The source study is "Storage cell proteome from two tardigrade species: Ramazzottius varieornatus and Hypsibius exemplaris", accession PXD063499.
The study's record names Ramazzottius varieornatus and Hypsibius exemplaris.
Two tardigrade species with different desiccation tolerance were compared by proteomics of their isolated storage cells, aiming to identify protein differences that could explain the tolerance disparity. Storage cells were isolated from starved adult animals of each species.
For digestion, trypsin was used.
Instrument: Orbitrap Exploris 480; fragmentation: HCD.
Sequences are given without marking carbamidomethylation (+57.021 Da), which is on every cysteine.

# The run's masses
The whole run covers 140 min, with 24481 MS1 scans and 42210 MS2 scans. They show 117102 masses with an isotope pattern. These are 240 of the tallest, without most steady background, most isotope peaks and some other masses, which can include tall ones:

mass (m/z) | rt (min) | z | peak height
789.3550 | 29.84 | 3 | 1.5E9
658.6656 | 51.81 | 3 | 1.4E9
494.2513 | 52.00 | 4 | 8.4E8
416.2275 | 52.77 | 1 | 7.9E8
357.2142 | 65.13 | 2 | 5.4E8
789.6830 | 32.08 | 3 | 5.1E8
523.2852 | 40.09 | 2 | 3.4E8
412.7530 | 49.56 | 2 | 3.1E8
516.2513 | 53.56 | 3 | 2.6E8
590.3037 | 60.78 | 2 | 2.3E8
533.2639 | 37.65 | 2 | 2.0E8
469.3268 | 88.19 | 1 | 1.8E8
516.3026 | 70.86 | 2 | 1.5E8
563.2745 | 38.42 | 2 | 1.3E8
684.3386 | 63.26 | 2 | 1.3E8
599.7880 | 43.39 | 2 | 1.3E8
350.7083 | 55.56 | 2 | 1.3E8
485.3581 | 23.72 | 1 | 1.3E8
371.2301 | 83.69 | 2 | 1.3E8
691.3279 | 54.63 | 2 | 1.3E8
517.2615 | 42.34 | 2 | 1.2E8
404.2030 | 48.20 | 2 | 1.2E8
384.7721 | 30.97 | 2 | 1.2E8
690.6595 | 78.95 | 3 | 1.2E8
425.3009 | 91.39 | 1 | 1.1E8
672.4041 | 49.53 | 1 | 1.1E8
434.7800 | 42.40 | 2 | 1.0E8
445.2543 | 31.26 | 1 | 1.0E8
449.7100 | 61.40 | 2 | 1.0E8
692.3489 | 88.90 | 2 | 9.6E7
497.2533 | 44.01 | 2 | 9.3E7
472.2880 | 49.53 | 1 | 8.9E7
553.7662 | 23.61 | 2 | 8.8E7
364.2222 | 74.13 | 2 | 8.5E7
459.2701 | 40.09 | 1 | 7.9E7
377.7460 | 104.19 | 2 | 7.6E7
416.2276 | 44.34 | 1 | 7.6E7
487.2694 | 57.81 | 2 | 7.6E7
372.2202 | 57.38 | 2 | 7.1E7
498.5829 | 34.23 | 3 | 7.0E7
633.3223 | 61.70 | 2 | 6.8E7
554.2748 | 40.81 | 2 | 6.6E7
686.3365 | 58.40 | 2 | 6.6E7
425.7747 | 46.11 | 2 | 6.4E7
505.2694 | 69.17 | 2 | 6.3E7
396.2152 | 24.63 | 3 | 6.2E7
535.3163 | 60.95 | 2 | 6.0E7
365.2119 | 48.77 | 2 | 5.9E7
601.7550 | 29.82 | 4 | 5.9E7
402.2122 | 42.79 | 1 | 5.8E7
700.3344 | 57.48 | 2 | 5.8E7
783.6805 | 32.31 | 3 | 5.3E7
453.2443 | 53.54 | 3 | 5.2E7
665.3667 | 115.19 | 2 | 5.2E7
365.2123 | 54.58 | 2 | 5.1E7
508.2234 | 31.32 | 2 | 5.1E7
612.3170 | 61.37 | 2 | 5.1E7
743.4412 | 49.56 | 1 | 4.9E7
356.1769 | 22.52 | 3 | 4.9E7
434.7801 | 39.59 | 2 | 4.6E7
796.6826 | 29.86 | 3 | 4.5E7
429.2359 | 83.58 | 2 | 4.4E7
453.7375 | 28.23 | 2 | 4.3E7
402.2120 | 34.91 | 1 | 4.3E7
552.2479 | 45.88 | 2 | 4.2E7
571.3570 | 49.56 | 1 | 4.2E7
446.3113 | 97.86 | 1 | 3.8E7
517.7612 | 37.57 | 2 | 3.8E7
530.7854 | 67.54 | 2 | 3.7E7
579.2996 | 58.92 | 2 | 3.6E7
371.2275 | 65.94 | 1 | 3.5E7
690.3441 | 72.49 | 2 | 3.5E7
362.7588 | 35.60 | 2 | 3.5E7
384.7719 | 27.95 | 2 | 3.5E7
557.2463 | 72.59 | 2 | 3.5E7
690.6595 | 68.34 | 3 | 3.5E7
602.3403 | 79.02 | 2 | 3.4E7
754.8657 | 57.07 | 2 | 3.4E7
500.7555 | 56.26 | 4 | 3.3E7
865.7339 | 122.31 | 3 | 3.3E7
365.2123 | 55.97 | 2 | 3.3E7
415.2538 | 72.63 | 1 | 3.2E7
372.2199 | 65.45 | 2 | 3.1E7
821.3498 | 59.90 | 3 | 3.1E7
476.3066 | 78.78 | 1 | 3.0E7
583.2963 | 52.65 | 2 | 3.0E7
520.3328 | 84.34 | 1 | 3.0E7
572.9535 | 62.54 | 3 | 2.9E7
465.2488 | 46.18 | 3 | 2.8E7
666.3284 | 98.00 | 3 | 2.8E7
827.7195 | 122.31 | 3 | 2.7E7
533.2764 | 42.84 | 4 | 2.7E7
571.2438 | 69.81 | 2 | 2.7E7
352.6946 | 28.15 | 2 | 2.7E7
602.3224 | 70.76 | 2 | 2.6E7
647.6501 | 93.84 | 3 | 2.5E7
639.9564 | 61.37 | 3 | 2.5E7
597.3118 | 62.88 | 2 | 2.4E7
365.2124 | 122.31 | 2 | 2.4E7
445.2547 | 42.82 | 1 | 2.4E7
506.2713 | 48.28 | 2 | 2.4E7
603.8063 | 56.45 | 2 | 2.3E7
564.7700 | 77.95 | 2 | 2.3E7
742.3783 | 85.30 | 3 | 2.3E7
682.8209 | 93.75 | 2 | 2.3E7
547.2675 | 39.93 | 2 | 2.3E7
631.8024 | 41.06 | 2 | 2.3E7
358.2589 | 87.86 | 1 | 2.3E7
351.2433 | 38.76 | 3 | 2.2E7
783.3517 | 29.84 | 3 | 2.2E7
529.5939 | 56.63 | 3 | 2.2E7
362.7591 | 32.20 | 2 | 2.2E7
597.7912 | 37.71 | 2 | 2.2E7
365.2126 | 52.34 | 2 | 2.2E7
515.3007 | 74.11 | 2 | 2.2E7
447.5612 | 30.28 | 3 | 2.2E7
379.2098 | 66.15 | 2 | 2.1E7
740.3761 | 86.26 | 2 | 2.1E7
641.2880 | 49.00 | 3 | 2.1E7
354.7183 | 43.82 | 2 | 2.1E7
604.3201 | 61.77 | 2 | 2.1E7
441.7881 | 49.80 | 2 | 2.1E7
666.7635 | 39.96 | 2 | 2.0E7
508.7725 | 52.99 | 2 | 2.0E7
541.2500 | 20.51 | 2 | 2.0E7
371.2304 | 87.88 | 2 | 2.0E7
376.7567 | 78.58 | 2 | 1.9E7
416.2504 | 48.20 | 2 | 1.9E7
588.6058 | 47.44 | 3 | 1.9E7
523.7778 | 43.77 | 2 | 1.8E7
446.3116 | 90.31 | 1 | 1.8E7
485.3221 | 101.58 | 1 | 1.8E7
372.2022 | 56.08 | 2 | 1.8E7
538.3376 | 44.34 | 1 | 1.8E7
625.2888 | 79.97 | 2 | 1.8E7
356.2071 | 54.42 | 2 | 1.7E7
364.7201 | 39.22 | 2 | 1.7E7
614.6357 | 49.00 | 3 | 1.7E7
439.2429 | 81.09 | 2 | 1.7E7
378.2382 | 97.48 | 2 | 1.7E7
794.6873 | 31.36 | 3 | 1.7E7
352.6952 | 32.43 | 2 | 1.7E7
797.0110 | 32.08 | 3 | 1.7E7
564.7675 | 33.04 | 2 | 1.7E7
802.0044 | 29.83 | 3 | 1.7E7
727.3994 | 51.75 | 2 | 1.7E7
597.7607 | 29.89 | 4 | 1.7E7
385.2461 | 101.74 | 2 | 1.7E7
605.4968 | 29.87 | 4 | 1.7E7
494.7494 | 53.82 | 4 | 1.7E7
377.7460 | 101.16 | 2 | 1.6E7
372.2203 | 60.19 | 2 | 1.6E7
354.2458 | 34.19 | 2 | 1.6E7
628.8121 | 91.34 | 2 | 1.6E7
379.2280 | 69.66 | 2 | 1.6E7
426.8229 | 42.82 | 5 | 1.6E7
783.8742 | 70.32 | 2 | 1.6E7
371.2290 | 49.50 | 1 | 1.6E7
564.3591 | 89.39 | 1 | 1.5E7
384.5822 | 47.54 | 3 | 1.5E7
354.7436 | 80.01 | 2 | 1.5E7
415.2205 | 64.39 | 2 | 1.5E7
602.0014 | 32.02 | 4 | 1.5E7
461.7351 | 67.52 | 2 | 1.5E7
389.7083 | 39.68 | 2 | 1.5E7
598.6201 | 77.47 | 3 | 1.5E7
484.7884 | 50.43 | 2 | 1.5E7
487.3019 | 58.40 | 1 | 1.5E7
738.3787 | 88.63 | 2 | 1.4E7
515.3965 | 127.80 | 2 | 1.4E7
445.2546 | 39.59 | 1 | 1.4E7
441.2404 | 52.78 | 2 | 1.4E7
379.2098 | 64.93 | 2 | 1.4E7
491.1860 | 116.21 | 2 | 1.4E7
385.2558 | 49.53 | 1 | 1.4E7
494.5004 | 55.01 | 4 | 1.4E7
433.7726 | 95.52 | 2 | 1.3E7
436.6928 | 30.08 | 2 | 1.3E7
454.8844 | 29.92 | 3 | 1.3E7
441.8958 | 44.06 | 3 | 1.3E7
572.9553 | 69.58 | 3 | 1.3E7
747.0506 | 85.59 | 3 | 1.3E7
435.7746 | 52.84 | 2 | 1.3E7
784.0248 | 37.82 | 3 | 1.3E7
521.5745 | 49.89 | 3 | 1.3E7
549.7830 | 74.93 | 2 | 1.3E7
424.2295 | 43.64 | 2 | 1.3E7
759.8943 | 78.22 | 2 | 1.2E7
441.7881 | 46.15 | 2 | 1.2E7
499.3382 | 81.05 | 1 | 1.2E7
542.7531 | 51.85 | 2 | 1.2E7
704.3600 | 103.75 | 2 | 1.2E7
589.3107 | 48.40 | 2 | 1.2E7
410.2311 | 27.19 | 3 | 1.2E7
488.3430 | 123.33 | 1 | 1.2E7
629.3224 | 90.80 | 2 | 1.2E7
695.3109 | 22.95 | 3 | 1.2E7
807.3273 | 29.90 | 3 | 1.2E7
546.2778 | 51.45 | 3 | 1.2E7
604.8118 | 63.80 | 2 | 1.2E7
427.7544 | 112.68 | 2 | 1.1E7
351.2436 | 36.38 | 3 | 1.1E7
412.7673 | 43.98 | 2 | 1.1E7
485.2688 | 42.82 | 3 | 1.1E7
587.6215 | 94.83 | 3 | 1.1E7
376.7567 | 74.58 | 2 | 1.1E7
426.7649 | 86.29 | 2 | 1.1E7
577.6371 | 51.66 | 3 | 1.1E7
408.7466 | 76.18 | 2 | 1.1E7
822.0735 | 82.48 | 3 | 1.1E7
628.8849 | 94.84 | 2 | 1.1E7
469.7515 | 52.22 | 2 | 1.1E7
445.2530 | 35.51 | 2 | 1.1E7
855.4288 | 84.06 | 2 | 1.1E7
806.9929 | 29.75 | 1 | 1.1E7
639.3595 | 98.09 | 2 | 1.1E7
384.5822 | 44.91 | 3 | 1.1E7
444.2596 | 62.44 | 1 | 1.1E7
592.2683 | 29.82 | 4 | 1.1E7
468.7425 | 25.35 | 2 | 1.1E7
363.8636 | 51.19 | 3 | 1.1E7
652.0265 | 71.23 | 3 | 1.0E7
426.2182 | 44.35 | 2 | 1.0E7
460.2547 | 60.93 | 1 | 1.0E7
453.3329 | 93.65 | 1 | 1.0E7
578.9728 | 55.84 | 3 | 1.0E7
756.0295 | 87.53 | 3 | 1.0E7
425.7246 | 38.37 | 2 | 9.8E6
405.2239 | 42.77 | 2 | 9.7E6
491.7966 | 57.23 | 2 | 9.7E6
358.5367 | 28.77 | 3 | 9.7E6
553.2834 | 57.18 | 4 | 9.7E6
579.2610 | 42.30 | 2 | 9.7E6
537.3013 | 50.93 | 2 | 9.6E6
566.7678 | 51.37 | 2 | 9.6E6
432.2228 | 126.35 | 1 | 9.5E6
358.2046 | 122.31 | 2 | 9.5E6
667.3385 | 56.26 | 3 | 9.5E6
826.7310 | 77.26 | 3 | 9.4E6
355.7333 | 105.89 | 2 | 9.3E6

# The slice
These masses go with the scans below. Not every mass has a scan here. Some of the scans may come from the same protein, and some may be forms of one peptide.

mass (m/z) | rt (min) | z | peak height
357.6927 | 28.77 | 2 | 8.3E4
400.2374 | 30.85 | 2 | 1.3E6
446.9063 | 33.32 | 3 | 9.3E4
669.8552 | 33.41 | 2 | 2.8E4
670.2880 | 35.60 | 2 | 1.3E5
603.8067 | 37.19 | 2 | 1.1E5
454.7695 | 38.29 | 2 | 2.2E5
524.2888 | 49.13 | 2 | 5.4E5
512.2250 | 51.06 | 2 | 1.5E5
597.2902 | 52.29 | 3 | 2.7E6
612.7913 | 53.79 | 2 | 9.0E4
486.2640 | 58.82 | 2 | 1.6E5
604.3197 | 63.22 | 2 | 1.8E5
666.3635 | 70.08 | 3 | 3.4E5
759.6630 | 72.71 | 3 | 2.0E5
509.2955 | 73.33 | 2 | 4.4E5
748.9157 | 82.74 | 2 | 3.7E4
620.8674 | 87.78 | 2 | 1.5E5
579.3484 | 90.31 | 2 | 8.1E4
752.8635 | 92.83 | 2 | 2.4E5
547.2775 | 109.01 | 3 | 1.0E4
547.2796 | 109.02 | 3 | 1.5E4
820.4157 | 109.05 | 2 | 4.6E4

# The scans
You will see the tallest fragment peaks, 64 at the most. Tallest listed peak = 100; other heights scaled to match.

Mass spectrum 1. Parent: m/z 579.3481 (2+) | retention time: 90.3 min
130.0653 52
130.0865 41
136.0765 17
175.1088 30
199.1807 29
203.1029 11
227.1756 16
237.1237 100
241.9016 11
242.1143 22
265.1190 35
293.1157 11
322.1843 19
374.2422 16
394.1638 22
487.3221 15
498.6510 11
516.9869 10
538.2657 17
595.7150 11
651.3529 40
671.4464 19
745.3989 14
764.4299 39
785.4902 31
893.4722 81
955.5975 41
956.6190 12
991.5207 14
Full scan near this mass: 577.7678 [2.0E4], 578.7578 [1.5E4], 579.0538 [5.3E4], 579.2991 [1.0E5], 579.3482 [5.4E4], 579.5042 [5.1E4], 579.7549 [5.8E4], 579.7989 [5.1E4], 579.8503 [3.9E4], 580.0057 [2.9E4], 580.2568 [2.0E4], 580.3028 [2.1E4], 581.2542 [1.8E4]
Proposed peptide: TTGLNAILKLN
Certainty: 0.95
Source protein: Serum paraoxonase/arylesterase 2 (BV898_13960, A0A1W0W994)
Identified fragments: 374.2422 [y(3)], 487.3221 [y(4)], 671.4464 [y(6)], 785.4902 [y(7)], 955.5975 [y(9)], 203.1029 [b(2)], 242.1143 [b(3)-H2O], 175.1088 [a(2)]

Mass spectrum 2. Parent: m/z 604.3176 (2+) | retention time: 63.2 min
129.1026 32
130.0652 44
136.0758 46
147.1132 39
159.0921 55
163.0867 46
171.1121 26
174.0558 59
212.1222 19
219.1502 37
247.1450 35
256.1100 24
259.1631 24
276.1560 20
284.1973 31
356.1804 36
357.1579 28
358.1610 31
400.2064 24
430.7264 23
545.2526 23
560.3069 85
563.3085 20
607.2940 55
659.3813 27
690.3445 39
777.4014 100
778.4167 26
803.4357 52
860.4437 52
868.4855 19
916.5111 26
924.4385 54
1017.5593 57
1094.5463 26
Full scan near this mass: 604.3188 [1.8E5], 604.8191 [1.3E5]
Proposed peptide: LGLM(ox)GITTEEK
Certainty: 0.98
Source protein: Short-chain specific acyl-CoA dehydrogenase, mitochondrial (BV898_02621, A0A1W0X854)
Identified fragments: 147.1132 [y(1)], 276.1560 [y(2)], 607.2940 [y(5)], 777.4014 [y(7)], 924.4385 [y(8)], 1094.5463 [y(10)], 171.1121 [b(2)], 284.1973 [b(3)], 803.4357 [b(8)], 129.1026 [y(1)-H2O], 860.4437 [y(8)-CH4SO], 868.4855 [b(9)-CH4SO]

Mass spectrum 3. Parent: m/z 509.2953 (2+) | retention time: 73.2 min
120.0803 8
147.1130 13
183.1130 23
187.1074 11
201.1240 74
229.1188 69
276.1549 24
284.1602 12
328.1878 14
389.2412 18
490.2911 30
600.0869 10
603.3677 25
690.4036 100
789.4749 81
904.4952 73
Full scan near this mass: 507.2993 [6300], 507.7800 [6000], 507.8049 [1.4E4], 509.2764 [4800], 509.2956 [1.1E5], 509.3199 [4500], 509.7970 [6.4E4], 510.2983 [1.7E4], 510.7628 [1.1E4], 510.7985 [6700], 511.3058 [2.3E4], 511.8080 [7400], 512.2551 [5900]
Proposed peptide: LDVSLTIEK
Certainty: 0.99
Source protein: Neuronal acetylcholine receptor subunit alpha-2 (BV898_06077, A0A1W0WX77)
Identified fragments: 147.1130 [y(1)], 276.1549 [y(2)], 389.2412 [y(3)], 490.2911 [y(4)], 603.3677 [y(5)], 690.4036 [y(6)], 789.4749 [y(7)], 904.4952 [y(8)], 229.1188 [b(2)], 328.1878 [b(3)], 201.1240 [a(2)], 187.1074 [int VS]

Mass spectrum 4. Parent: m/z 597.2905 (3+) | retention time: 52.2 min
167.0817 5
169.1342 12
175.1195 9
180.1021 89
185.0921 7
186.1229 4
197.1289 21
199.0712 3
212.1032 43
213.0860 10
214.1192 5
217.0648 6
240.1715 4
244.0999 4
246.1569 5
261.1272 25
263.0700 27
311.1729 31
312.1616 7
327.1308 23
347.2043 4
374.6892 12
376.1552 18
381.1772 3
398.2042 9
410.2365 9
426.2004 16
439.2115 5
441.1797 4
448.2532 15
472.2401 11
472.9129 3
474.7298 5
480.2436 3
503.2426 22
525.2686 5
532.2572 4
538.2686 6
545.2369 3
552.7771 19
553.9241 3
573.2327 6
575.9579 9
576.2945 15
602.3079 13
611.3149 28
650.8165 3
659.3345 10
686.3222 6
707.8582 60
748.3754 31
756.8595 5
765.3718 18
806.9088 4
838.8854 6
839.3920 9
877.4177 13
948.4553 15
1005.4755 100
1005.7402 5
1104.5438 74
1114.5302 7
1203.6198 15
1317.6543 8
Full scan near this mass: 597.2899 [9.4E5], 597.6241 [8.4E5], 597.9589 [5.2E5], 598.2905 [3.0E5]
Proposed peptide: IM(ox)DPNVVGAEHYTTAR
Certainty: 0.99
Source protein: ATP synthase subunit beta (BV898_04198, A0A1W0X3I3)
Identified fragments: 175.1195 [y(1)], 246.1569 [y(2)], 347.2043 [y(3)], 448.2532 [y(4)], 611.3149 [y(5)], 748.3754 [y(6)], 374.6892 [y(6)^2+], 877.4177 [y(7)], 439.2115 [y(7)^2+], 948.4553 [y(8)], 474.7298 [y(8)^2+], 1005.4755 [y(9)], 503.2426 [y(9)^2+], 1104.5438 [y(10)], 552.7771 [y(10)^2+], 1203.6198 [y(11)], 602.3079 [y(11)^2+], 1317.6543 [y(12)], 659.3345 [y(12)^2+], 707.8582 [y(13)^2+], 472.2401 [y(13)^3+], 765.3718 [y(14)^2+], 838.8854 [y(15)^2+], 261.1272 [b(2)], 376.1552 [b(3)], 686.3222 [b(6)], 650.8165 [y(12)-NH3^2+], 756.8595 [y(14)-NH3^2+], 197.1289 [b(2)-CH4SO], 575.9579 [precursor-CH4SO^3+], 185.0921 [int DP-CO], 186.1229 [int NV-CO], 212.1032 [int PN], 213.0860 [int DP], 214.1192 [int NV], 263.0700 [int M(ox)D], 311.1729 [int PNV], 327.1308 [int DPN], 426.2004 [int DPNV], 576.2945 [precursor-CH4SO^3+ isotope], 839.3920 [y(15)^2+ isotope]

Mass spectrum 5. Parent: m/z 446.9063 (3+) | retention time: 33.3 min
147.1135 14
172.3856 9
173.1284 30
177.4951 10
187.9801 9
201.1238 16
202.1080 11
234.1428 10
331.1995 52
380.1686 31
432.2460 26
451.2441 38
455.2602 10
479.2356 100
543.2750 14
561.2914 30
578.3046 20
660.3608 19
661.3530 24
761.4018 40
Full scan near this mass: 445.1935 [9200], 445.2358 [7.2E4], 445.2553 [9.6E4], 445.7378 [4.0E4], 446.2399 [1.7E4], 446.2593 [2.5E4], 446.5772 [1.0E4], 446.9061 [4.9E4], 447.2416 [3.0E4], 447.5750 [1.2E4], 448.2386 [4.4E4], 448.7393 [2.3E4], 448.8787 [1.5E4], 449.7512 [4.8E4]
Proposed peptide: HGGAGVVTVETPSK
Certainty: 0.99
Source protein: Thyroglobulin type-1 domain-containing protein (BV898_09429, A0A1W0WML2)
Identified fragments: 147.1135 [y(1)], 234.1428 [y(2)], 331.1995 [y(3)], 432.2460 [y(4)], 561.2914 [y(5)], 660.3608 [y(6)], 761.4018 [y(7)], 380.1686 [b(5)], 479.2356 [b(6)], 578.3046 [b(7)], 543.2750 [y(5)-H2O], 661.3530 [b(8)-H2O], 451.2441 [a(6)], 173.1284 [int VT-CO], 201.1238 [int VT]

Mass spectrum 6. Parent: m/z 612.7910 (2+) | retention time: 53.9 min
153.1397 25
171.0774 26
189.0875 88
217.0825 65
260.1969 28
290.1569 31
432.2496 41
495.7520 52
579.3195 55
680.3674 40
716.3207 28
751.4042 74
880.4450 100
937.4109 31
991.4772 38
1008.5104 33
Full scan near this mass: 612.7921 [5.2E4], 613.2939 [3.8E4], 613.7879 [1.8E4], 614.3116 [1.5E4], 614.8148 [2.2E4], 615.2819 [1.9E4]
Proposed peptide: SEQEATFGDIK
Certainty: 0.99
Source protein: Uncharacterized protein (BV898_16272, A0A9X6NJX9)
Identified fragments: 260.1969 [y(2)], 432.2496 [y(4)], 579.3195 [y(5)], 290.1569 [y(5)^2+], 680.3674 [y(6)], 751.4042 [y(7)], 880.4450 [y(8)], 1008.5104 [y(9)], 217.0825 [b(2)], 991.4772 [y(9)-NH3], 495.7520 [y(9)-H2O^2+], 189.0875 [a(2)]

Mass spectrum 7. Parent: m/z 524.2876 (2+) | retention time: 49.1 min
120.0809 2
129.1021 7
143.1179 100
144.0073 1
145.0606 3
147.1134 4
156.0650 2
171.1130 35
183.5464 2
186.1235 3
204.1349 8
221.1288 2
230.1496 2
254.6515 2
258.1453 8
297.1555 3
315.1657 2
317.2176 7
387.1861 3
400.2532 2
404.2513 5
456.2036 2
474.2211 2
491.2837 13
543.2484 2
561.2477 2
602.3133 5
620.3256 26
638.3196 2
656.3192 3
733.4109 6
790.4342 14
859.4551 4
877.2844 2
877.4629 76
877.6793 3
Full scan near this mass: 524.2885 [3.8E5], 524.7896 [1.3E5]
Proposed peptide: AVSGIESSLGK
Certainty: 0.99
Source protein: Hydroxyacyl-coenzyme A dehydrogenase, mitochondrial (BV898_15876, A0A9X6NC37)
Identified fragments: 147.1134 [y(1)], 204.1349 [y(2)], 317.2176 [y(3)], 404.2513 [y(4)], 491.2837 [y(5)], 620.3256 [y(6)], 733.4109 [y(7)], 790.4342 [y(8)], 877.4629 [y(9)], 171.1130 [b(2)], 258.1453 [b(3)], 315.1657 [b(4)], 129.1021 [y(1)-H2O], 186.1235 [y(2)-H2O], 602.3133 [y(6)-H2O], 859.4551 [y(9)-H2O], 297.1555 [b(4)-H2O], 143.1179 [a(2)], 230.1496 [a(3)], 145.0606 [int SG], 387.1861 [int SGIE]

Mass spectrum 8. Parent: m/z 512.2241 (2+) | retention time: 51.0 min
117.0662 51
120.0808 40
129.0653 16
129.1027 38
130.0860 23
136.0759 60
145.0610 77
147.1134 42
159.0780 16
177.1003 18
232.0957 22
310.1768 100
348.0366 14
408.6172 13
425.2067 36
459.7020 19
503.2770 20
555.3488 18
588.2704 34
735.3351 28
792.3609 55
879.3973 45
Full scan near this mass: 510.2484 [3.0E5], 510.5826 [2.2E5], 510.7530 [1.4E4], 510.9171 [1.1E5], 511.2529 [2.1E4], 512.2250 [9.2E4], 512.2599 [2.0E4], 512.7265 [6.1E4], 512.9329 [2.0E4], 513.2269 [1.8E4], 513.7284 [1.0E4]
Proposed peptide: SGSGFYDYK
Certainty: 0.99
Source protein: Hydroxyacyl-coenzyme A dehydrogenase, mitochondrial (BV898_15876, A0A9X6NC37)
Identified fragments: 147.1134 [y(1)], 310.1768 [y(2)], 425.2067 [y(3)], 588.2704 [y(4)], 735.3351 [y(5)], 792.3609 [y(6)], 879.3973 [y(7)], 145.0610 [b(2)], 232.0957 [b(3)], 129.1027 [y(1)-H2O], 130.0860 [y(1)-NH3], 459.7020 [y(8)-H2O^2+], 117.0662 [a(2)], 120.0808 [F immonium], 136.0759 [Y immonium]

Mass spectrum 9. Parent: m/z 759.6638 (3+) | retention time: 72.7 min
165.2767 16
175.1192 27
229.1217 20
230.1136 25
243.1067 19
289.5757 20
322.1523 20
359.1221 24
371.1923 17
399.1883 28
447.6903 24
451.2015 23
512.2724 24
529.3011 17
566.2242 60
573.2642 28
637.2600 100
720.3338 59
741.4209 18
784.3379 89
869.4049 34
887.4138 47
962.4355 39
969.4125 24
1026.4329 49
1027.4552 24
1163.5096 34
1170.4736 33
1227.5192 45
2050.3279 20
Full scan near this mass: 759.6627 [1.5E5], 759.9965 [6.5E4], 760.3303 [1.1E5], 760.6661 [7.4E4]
Proposed peptide: QTSVLDQDYGGSGGQFADEM(ox)R
Certainty: 0.99
Source protein: SHSP domain-containing protein (BV898_06733, A0A1W0WVT6)
Identified fragments: 175.1192 [y(1)], 322.1523 [y(2)], 451.2015 [y(3)], 566.2242 [y(4)], 637.2600 [y(5)], 784.3379 [y(6)], 969.4125 [y(8)], 1026.4329 [y(9)], 1170.4736 [y(11)], 1227.5192 [y(12)], 230.1136 [b(2)], 529.3011 [b(5)], 887.4138 [b(8)], 573.2642 [y(5)-CH4SO], 720.3338 [y(6)-CH4SO], 447.6903 [y(7)-H2O^2+], 962.4355 [y(9)-CH4SO], 1163.5096 [y(12)-CH4SO], 399.1883 [b(4)-NH3], 512.2724 [b(5)-NH3], 869.4049 [b(8)-H2O], 359.1221 [int DQD]

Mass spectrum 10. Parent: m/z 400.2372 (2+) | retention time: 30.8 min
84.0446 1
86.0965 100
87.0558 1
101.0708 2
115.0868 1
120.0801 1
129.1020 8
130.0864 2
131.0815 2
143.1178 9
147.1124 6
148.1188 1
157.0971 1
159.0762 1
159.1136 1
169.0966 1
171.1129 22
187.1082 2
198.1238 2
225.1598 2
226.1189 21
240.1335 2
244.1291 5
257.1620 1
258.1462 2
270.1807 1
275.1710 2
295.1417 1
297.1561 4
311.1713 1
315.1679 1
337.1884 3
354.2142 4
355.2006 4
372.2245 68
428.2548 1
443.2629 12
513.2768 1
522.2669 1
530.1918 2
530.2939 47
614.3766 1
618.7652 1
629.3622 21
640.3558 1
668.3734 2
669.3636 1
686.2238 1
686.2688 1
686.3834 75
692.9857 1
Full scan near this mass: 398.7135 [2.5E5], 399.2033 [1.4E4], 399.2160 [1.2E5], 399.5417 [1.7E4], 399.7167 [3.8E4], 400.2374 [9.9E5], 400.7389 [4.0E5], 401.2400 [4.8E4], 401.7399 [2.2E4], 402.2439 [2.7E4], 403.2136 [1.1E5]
Proposed peptide: LGVSAPQK
Certainty: 0.99
Source protein: Uncharacterized protein (BV898_11108, A0A1W0WHR7)
Identified fragments: 147.1124 [y(1)], 275.1710 [y(2)], 372.2245 [y(3)], 443.2629 [y(4)], 530.2939 [y(5)], 629.3622 [y(6)], 686.3834 [y(7)], 171.1129 [b(2)], 270.1807 [b(3)], 428.2548 [b(5)], 129.1020 [y(1)-H2O], 130.0864 [y(1)-NH3], 257.1620 [y(2)-H2O], 258.1462 [y(2)-NH3], 354.2142 [y(3)-H2O], 355.2006 [y(3)-NH3], 668.3734 [y(7)-H2O], 669.3636 [y(7)-NH3], 143.1178 [a(2)], 131.0815 [int SA-CO], 157.0971 [int GV], 159.0762 [int SA], 159.1136 [int VS-CO], 169.0966 [int AP], 187.1082 [int VS], 198.1238 [int PQ-CO], 226.1189 [int PQ], 244.1291 [int GVS], 297.1561 [int APQ], 315.1679 [int GVSA], 84.0446 [Q-NH3 immonium], 86.0965 [L/I immonium], 101.0708 [Q immonium]

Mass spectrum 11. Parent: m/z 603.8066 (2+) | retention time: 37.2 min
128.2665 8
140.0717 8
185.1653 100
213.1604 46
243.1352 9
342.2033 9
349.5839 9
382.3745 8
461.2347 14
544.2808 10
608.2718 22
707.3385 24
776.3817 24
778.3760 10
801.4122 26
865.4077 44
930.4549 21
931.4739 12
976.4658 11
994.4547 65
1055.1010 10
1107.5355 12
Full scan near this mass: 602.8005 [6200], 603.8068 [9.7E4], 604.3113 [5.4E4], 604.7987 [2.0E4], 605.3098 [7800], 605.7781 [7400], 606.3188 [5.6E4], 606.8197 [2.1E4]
Proposed peptide: VLESAVM(ox)ANEK
Certainty: 0.99
Source protein: glutamine--fructose-6-phosphate transaminase (isomerizing) (BV898_10623, A0A1W0WJ43)
Identified fragments: 461.2347 [y(4)], 608.2718 [y(5)], 707.3385 [y(6)], 778.3760 [y(7)], 865.4077 [y(8)], 994.4547 [y(9)], 1107.5355 [y(10)], 213.1604 [b(2)], 342.2033 [b(3)], 801.4122 [y(8)-CH4SO], 930.4549 [y(9)-CH4SO], 185.1653 [a(2)], 243.1352 [int LE]

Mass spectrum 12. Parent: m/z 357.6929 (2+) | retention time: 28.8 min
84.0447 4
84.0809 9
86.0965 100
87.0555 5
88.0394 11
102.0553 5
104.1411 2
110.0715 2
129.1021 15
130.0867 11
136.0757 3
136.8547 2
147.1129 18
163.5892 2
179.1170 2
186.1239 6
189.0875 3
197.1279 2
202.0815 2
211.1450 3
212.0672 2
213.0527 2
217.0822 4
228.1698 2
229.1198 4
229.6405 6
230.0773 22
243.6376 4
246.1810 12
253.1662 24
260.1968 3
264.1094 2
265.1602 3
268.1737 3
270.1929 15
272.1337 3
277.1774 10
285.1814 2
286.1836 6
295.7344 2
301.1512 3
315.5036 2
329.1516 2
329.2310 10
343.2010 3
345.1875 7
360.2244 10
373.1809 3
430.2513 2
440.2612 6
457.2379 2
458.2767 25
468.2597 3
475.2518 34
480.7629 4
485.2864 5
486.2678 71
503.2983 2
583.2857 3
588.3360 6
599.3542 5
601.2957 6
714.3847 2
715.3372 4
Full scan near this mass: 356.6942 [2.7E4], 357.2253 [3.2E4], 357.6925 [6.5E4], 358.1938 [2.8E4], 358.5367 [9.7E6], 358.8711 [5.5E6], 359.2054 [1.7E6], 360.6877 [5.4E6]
Proposed peptide: no reliable match
Several fragments fit a peptide of similar m/z: LRSEIDNVK [z=3] - 147.1129 [y(1)], 246.1810 [y(2)], 270.1929 [b(2)], 360.2244 [y(3)], 475.2518 [y(4)], 486.2678 [b(4)], 588.3360 [y(5)], 599.3542 [b(5)]

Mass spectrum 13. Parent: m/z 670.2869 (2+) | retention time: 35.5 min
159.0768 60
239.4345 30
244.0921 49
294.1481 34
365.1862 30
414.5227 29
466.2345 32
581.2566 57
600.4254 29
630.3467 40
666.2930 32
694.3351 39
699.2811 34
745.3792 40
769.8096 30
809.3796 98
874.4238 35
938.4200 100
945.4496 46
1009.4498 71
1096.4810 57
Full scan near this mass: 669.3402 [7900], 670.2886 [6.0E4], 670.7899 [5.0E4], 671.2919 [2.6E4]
Proposed peptide: GDASAEDIDTAM(ox)K
Certainty: 0.99
Source protein: Hydroxyacyl-coenzyme A dehydrogenase, mitochondrial (BV898_15876, A0A9X6NC37)
Identified fragments: 294.1481 [y(2)], 365.1862 [y(3)], 466.2345 [y(4)], 581.2566 [y(5)], 694.3351 [y(6)], 809.3796 [y(7)], 938.4200 [y(8)], 1009.4498 [y(9)], 1096.4810 [y(10)], 244.0921 [b(3)], 630.3467 [y(6)-CH4SO], 945.4496 [y(9)-CH4SO], 159.0768 [int AS]

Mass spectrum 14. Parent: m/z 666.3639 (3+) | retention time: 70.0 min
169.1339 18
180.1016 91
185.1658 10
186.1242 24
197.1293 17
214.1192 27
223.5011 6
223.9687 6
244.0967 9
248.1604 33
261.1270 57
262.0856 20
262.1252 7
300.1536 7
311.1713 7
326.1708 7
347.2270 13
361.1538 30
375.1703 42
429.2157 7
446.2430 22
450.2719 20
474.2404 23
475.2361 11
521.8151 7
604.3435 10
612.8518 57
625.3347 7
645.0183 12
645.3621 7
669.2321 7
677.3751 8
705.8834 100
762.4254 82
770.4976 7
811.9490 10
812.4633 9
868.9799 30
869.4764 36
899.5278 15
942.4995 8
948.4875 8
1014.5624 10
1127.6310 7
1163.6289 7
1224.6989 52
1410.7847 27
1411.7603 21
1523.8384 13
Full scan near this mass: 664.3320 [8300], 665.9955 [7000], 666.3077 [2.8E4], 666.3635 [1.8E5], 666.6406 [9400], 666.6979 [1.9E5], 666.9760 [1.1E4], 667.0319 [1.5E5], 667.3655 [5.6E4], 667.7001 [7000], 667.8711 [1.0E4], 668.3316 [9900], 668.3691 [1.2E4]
Proposed peptide: IM(ox)NVIGEPIDERGPIVTK
Certainty: 0.99
Source protein: ATP synthase subunit beta (BV898_04198, A0A1W0X3I3)
Identified fragments: 248.1604 [y(2)], 347.2270 [y(3)], 770.4976 [y(7)], 899.5278 [y(8)], 450.2719 [y(8)^2+], 1014.5624 [y(9)], 1127.6310 [y(10)], 1224.6989 [y(11)], 612.8518 [y(11)^2+], 677.3751 [y(12)^2+], 1410.7847 [y(13)], 705.8834 [y(13)^2+], 1523.8384 [y(14)], 762.4254 [y(14)^2+], 811.9490 [y(15)^2+], 868.9799 [y(16)^2+], 942.4995 [y(17)^2+], 261.1270 [b(2)], 375.1703 [b(3)], 474.2404 [b(4)], 604.3435 [y(11)-NH3^2+], 197.1293 [b(2)-CH4SO], 311.1713 [b(3)-CH4SO], 446.2430 [a(4)], 186.1242 [int NV-CO], 214.1192 [int NV], 262.0856 [int M(ox)N], 300.1536 [int IGE], 326.1708 [int PID], 361.1538 [int M(ox)NV], 869.4764 [y(16)^2+ isotope]

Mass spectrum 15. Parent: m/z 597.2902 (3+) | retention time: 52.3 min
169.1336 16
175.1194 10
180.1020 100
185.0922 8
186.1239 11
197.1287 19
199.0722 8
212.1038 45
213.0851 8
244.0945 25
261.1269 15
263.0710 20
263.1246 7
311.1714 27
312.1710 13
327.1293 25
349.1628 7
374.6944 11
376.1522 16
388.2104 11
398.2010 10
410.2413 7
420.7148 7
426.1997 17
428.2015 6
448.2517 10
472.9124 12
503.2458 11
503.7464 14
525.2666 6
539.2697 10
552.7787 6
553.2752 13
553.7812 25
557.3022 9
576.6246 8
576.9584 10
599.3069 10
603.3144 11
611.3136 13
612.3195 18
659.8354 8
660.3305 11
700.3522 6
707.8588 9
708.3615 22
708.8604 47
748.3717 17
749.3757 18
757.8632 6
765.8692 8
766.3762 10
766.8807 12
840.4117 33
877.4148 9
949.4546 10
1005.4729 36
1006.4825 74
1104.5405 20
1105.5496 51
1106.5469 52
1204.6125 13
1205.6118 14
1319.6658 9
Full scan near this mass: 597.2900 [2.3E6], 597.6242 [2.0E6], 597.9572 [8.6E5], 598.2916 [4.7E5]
The same precursor as scan 4 and at about the same time. Shared peaks include that scan's y(6), y(6)^2+, y(7), y(9), y(9)^2+, y(10), y(10)^2+ and y(13)^2+.
Proposed peptide: IM(ox)DPNVVGAEHYTTAR
Certainty: 0.99
Source protein: ATP synthase subunit beta (BV898_04198, A0A1W0X3I3)
Identified fragments: 175.1194 [y(1)], 448.2517 [y(4)], 611.3136 [y(5)], 748.3717 [y(6)], 374.6944 [y(6)^2+], 877.4148 [y(7)], 1005.4729 [y(9)], 503.2458 [y(9)^2+], 1104.5405 [y(10)], 552.7787 [y(10)^2+], 707.8588 [y(13)^2+], 261.1269 [b(2)], 376.1522 [b(3)], 197.1287 [b(2)-CH4SO], 503.7464 [y(9)^2+ isotope]

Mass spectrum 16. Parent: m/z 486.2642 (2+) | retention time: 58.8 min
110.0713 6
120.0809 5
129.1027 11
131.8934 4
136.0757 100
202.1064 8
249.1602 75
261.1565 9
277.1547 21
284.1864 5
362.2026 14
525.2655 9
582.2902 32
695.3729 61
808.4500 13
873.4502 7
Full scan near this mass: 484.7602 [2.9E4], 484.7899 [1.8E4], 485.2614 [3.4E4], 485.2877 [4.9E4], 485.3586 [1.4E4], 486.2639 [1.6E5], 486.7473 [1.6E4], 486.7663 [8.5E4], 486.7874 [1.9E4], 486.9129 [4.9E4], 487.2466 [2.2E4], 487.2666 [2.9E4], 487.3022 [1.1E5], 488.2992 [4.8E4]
Proposed peptide: YLLGYTNK
Certainty: 0.99
Source protein: Serum paraoxonase/arylesterase 2 (BV898_13960, A0A1W0W994)
Identified fragments: 261.1565 [y(2)], 362.2026 [y(3)], 525.2655 [y(4)], 582.2902 [y(5)], 695.3729 [y(6)], 808.4500 [y(7)], 277.1547 [b(2)], 129.1027 [y(1)-H2O], 249.1602 [a(2)], 136.0757 [Y immonium]

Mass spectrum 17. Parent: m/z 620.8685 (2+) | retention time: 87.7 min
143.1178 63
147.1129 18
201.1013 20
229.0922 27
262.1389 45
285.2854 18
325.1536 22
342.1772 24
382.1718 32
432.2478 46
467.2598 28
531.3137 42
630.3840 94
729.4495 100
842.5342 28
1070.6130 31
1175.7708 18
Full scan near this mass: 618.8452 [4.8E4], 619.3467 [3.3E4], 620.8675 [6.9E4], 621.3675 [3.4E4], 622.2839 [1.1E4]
Proposed peptide: GLNNLVVVGLDK
Certainty: 0.99
Source protein: Serum paraoxonase/arylesterase 2 (BV898_13960, A0A1W0W994)
Identified fragments: 147.1129 [y(1)], 262.1389 [y(2)], 432.2478 [y(4)], 531.3137 [y(5)], 630.3840 [y(6)], 729.4495 [y(7)], 842.5342 [y(8)], 1070.6130 [y(10)], 382.1718 [b(4)-NH3], 143.1178 [a(2)], 229.0922 [int NN], 342.1772 [int LNN]

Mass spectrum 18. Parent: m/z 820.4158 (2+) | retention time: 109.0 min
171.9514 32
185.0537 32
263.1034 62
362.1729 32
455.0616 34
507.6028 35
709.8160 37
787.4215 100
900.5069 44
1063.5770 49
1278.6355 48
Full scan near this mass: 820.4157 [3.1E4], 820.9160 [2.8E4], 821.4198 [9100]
Proposed peptide: FDVSQYLPDEISVK
Certainty: 0.90
Source protein: SHSP domain-containing protein (BV898_06733, A0A1W0WVT6)
Identified fragments: 787.4215 [y(7)], 900.5069 [y(8)], 1063.5770 [y(9)], 263.1034 [b(2)], 362.1729 [b(3)]

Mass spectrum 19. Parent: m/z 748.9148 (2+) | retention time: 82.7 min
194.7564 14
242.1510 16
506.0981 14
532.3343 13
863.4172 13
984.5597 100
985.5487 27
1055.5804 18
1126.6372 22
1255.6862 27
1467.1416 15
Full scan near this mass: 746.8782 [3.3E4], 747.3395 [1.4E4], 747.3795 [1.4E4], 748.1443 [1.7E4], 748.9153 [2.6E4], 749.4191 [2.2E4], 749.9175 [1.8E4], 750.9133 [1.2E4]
Proposed peptide: LQEAAPANVAPLFR
Certainty: 0.90
Source protein: Hypoxia up-regulated protein 1 (BV898_01892, A0A1W0XAC7)
Identified fragments: 532.3343 [y(4)], 984.5597 [y(9)], 1055.5804 [y(10)], 1126.6372 [y(11)], 1255.6862 [y(12)], 242.1510 [b(2)]

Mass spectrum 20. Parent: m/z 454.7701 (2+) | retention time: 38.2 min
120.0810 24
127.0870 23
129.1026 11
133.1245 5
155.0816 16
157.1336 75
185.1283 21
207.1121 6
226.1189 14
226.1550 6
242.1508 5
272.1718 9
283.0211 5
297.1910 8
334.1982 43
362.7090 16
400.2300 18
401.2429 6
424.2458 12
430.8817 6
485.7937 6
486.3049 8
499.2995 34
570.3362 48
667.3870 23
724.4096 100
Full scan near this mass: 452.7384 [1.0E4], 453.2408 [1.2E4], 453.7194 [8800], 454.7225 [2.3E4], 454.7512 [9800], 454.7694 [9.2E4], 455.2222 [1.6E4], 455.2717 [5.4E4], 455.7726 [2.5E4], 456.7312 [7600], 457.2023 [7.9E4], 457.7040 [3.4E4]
Proposed peptide: ALGPAVQPR
Certainty: 0.99
Source protein: Very-long-chain (3R)-3-hydroxyacyl-CoA dehydratase (BV898_10423, A0A1W0WJM6)
Identified fragments: 272.1718 [y(2)], 400.2300 [y(3)], 499.2995 [y(4)], 570.3362 [y(5)], 667.3870 [y(6)], 334.1982 [y(6)^2+], 724.4096 [y(7)], 362.7090 [y(7)^2+], 185.1283 [b(2)], 242.1508 [b(3)], 157.1336 [a(2)], 127.0870 [int GP-CO], 155.0816 [int GP], 226.1189 [int QP]

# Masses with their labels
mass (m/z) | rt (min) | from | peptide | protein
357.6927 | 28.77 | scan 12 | unlabelled | -
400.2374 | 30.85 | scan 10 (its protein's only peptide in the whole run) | LGVSAPQK | Uncharacterized protein (A0A1W0WHR7) (rests on one peptide)
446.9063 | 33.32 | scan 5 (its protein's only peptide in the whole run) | HGGAGVVTVETPSK | Thyroglobulin type-1 domain-containing protein (A0A1W0WML2) (rests on one peptide)
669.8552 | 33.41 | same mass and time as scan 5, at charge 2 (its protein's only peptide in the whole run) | HGGAGVVTVETPSK | Thyroglobulin type-1 domain-containing protein (A0A1W0WML2) (rests on one peptide)
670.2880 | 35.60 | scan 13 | GDASAEDIDTAM(ox)K | Hydroxyacyl-coenzyme A dehydrogenase, mitochondrial (A0A9X6NC37)
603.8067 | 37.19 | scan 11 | VLESAVM(ox)ANEK | glutamine--fructose-6-phosphate transaminase (isomerizing) (A0A1W0WJ43)
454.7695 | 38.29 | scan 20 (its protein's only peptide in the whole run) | ALGPAVQPR | Very-long-chain (3R)-3-hydroxyacyl-CoA dehydratase (A0A1W0WJM6) (rests on one peptide)
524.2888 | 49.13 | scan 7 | AVSGIESSLGK | Hydroxyacyl-coenzyme A dehydrogenase, mitochondrial (A0A9X6NC37)
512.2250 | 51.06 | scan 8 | SGSGFYDYK | Hydroxyacyl-coenzyme A dehydrogenase, mitochondrial (A0A9X6NC37)
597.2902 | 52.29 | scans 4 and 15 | IM(ox)DPNVVGAEHYTTAR | ATP synthase subunit beta (A0A1W0X3I3)
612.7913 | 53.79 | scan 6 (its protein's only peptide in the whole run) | SEQEATFGDIK | Uncharacterized protein (A0A9X6NJX9) (rests on one peptide)
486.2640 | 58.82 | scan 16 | YLLGYTNK | Serum paraoxonase/arylesterase 2 (A0A1W0W994)
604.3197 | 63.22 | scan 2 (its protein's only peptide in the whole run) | LGLM(ox)GITTEEK | Short-chain specific acyl-CoA dehydrogenase, mitochondrial (A0A1W0X854) (rests on one peptide)
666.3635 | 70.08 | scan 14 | IM(ox)NVIGEPIDERGPIVTK | ATP synthase subunit beta (A0A1W0X3I3)
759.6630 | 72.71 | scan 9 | QTSVLDQDYGGSGGQFADEM(ox)R | SHSP domain-containing protein (A0A1W0WVT6)
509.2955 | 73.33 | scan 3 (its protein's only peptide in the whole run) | LDVSLTIEK | Neuronal acetylcholine receptor subunit alpha-2 (A0A1W0WX77) (rests on one peptide)
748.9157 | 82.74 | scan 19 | LQEAAPANVAPLFR | Hypoxia up-regulated protein 1 (A0A1W0XAC7)
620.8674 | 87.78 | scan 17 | GLNNLVVVGLDK | Serum paraoxonase/arylesterase 2 (A0A1W0W994)
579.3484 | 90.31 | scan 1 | TTGLNAILKLN | Serum paraoxonase/arylesterase 2 (A0A1W0W994)
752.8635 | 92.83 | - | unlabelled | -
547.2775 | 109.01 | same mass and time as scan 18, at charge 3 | FDVSQYLPDEISVK | SHSP domain-containing protein (A0A1W0WVT6)
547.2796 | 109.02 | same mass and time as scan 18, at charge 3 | FDVSQYLPDEISVK | SHSP domain-containing protein (A0A1W0WVT6)
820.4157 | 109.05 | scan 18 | FDVSQYLPDEISVK | SHSP domain-containing protein (A0A1W0WVT6)

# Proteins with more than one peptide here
- Scans 1, 16 and 17: 3 peptides of Serum paraoxonase/arylesterase 2 (BV898_13960, A0A1W0W994). These scans cover residues 167-178, 296-303 and 791-801 of its 801 residues.
- Scans 4, 14 and 15: 2 peptides of ATP synthase subunit beta (BV898_04198, A0A1W0X3I3). These scans cover residues 204-221 and 467-482 of its 589 residues.
- Scans 7, 8 and 13: 3 peptides of Hydroxyacyl-coenzyme A dehydrogenase, mitochondrial (BV898_15876, A0A9X6NC37). These scans cover residues 481-491, 652-664 and 721-729 of its 740 residues.
- Scans 9 and 18: 2 peptides of SHSP domain-containing protein (BV898_06733, A0A1W0WVT6). These scans cover residues 21-41 and 264-277 of its 351 residues.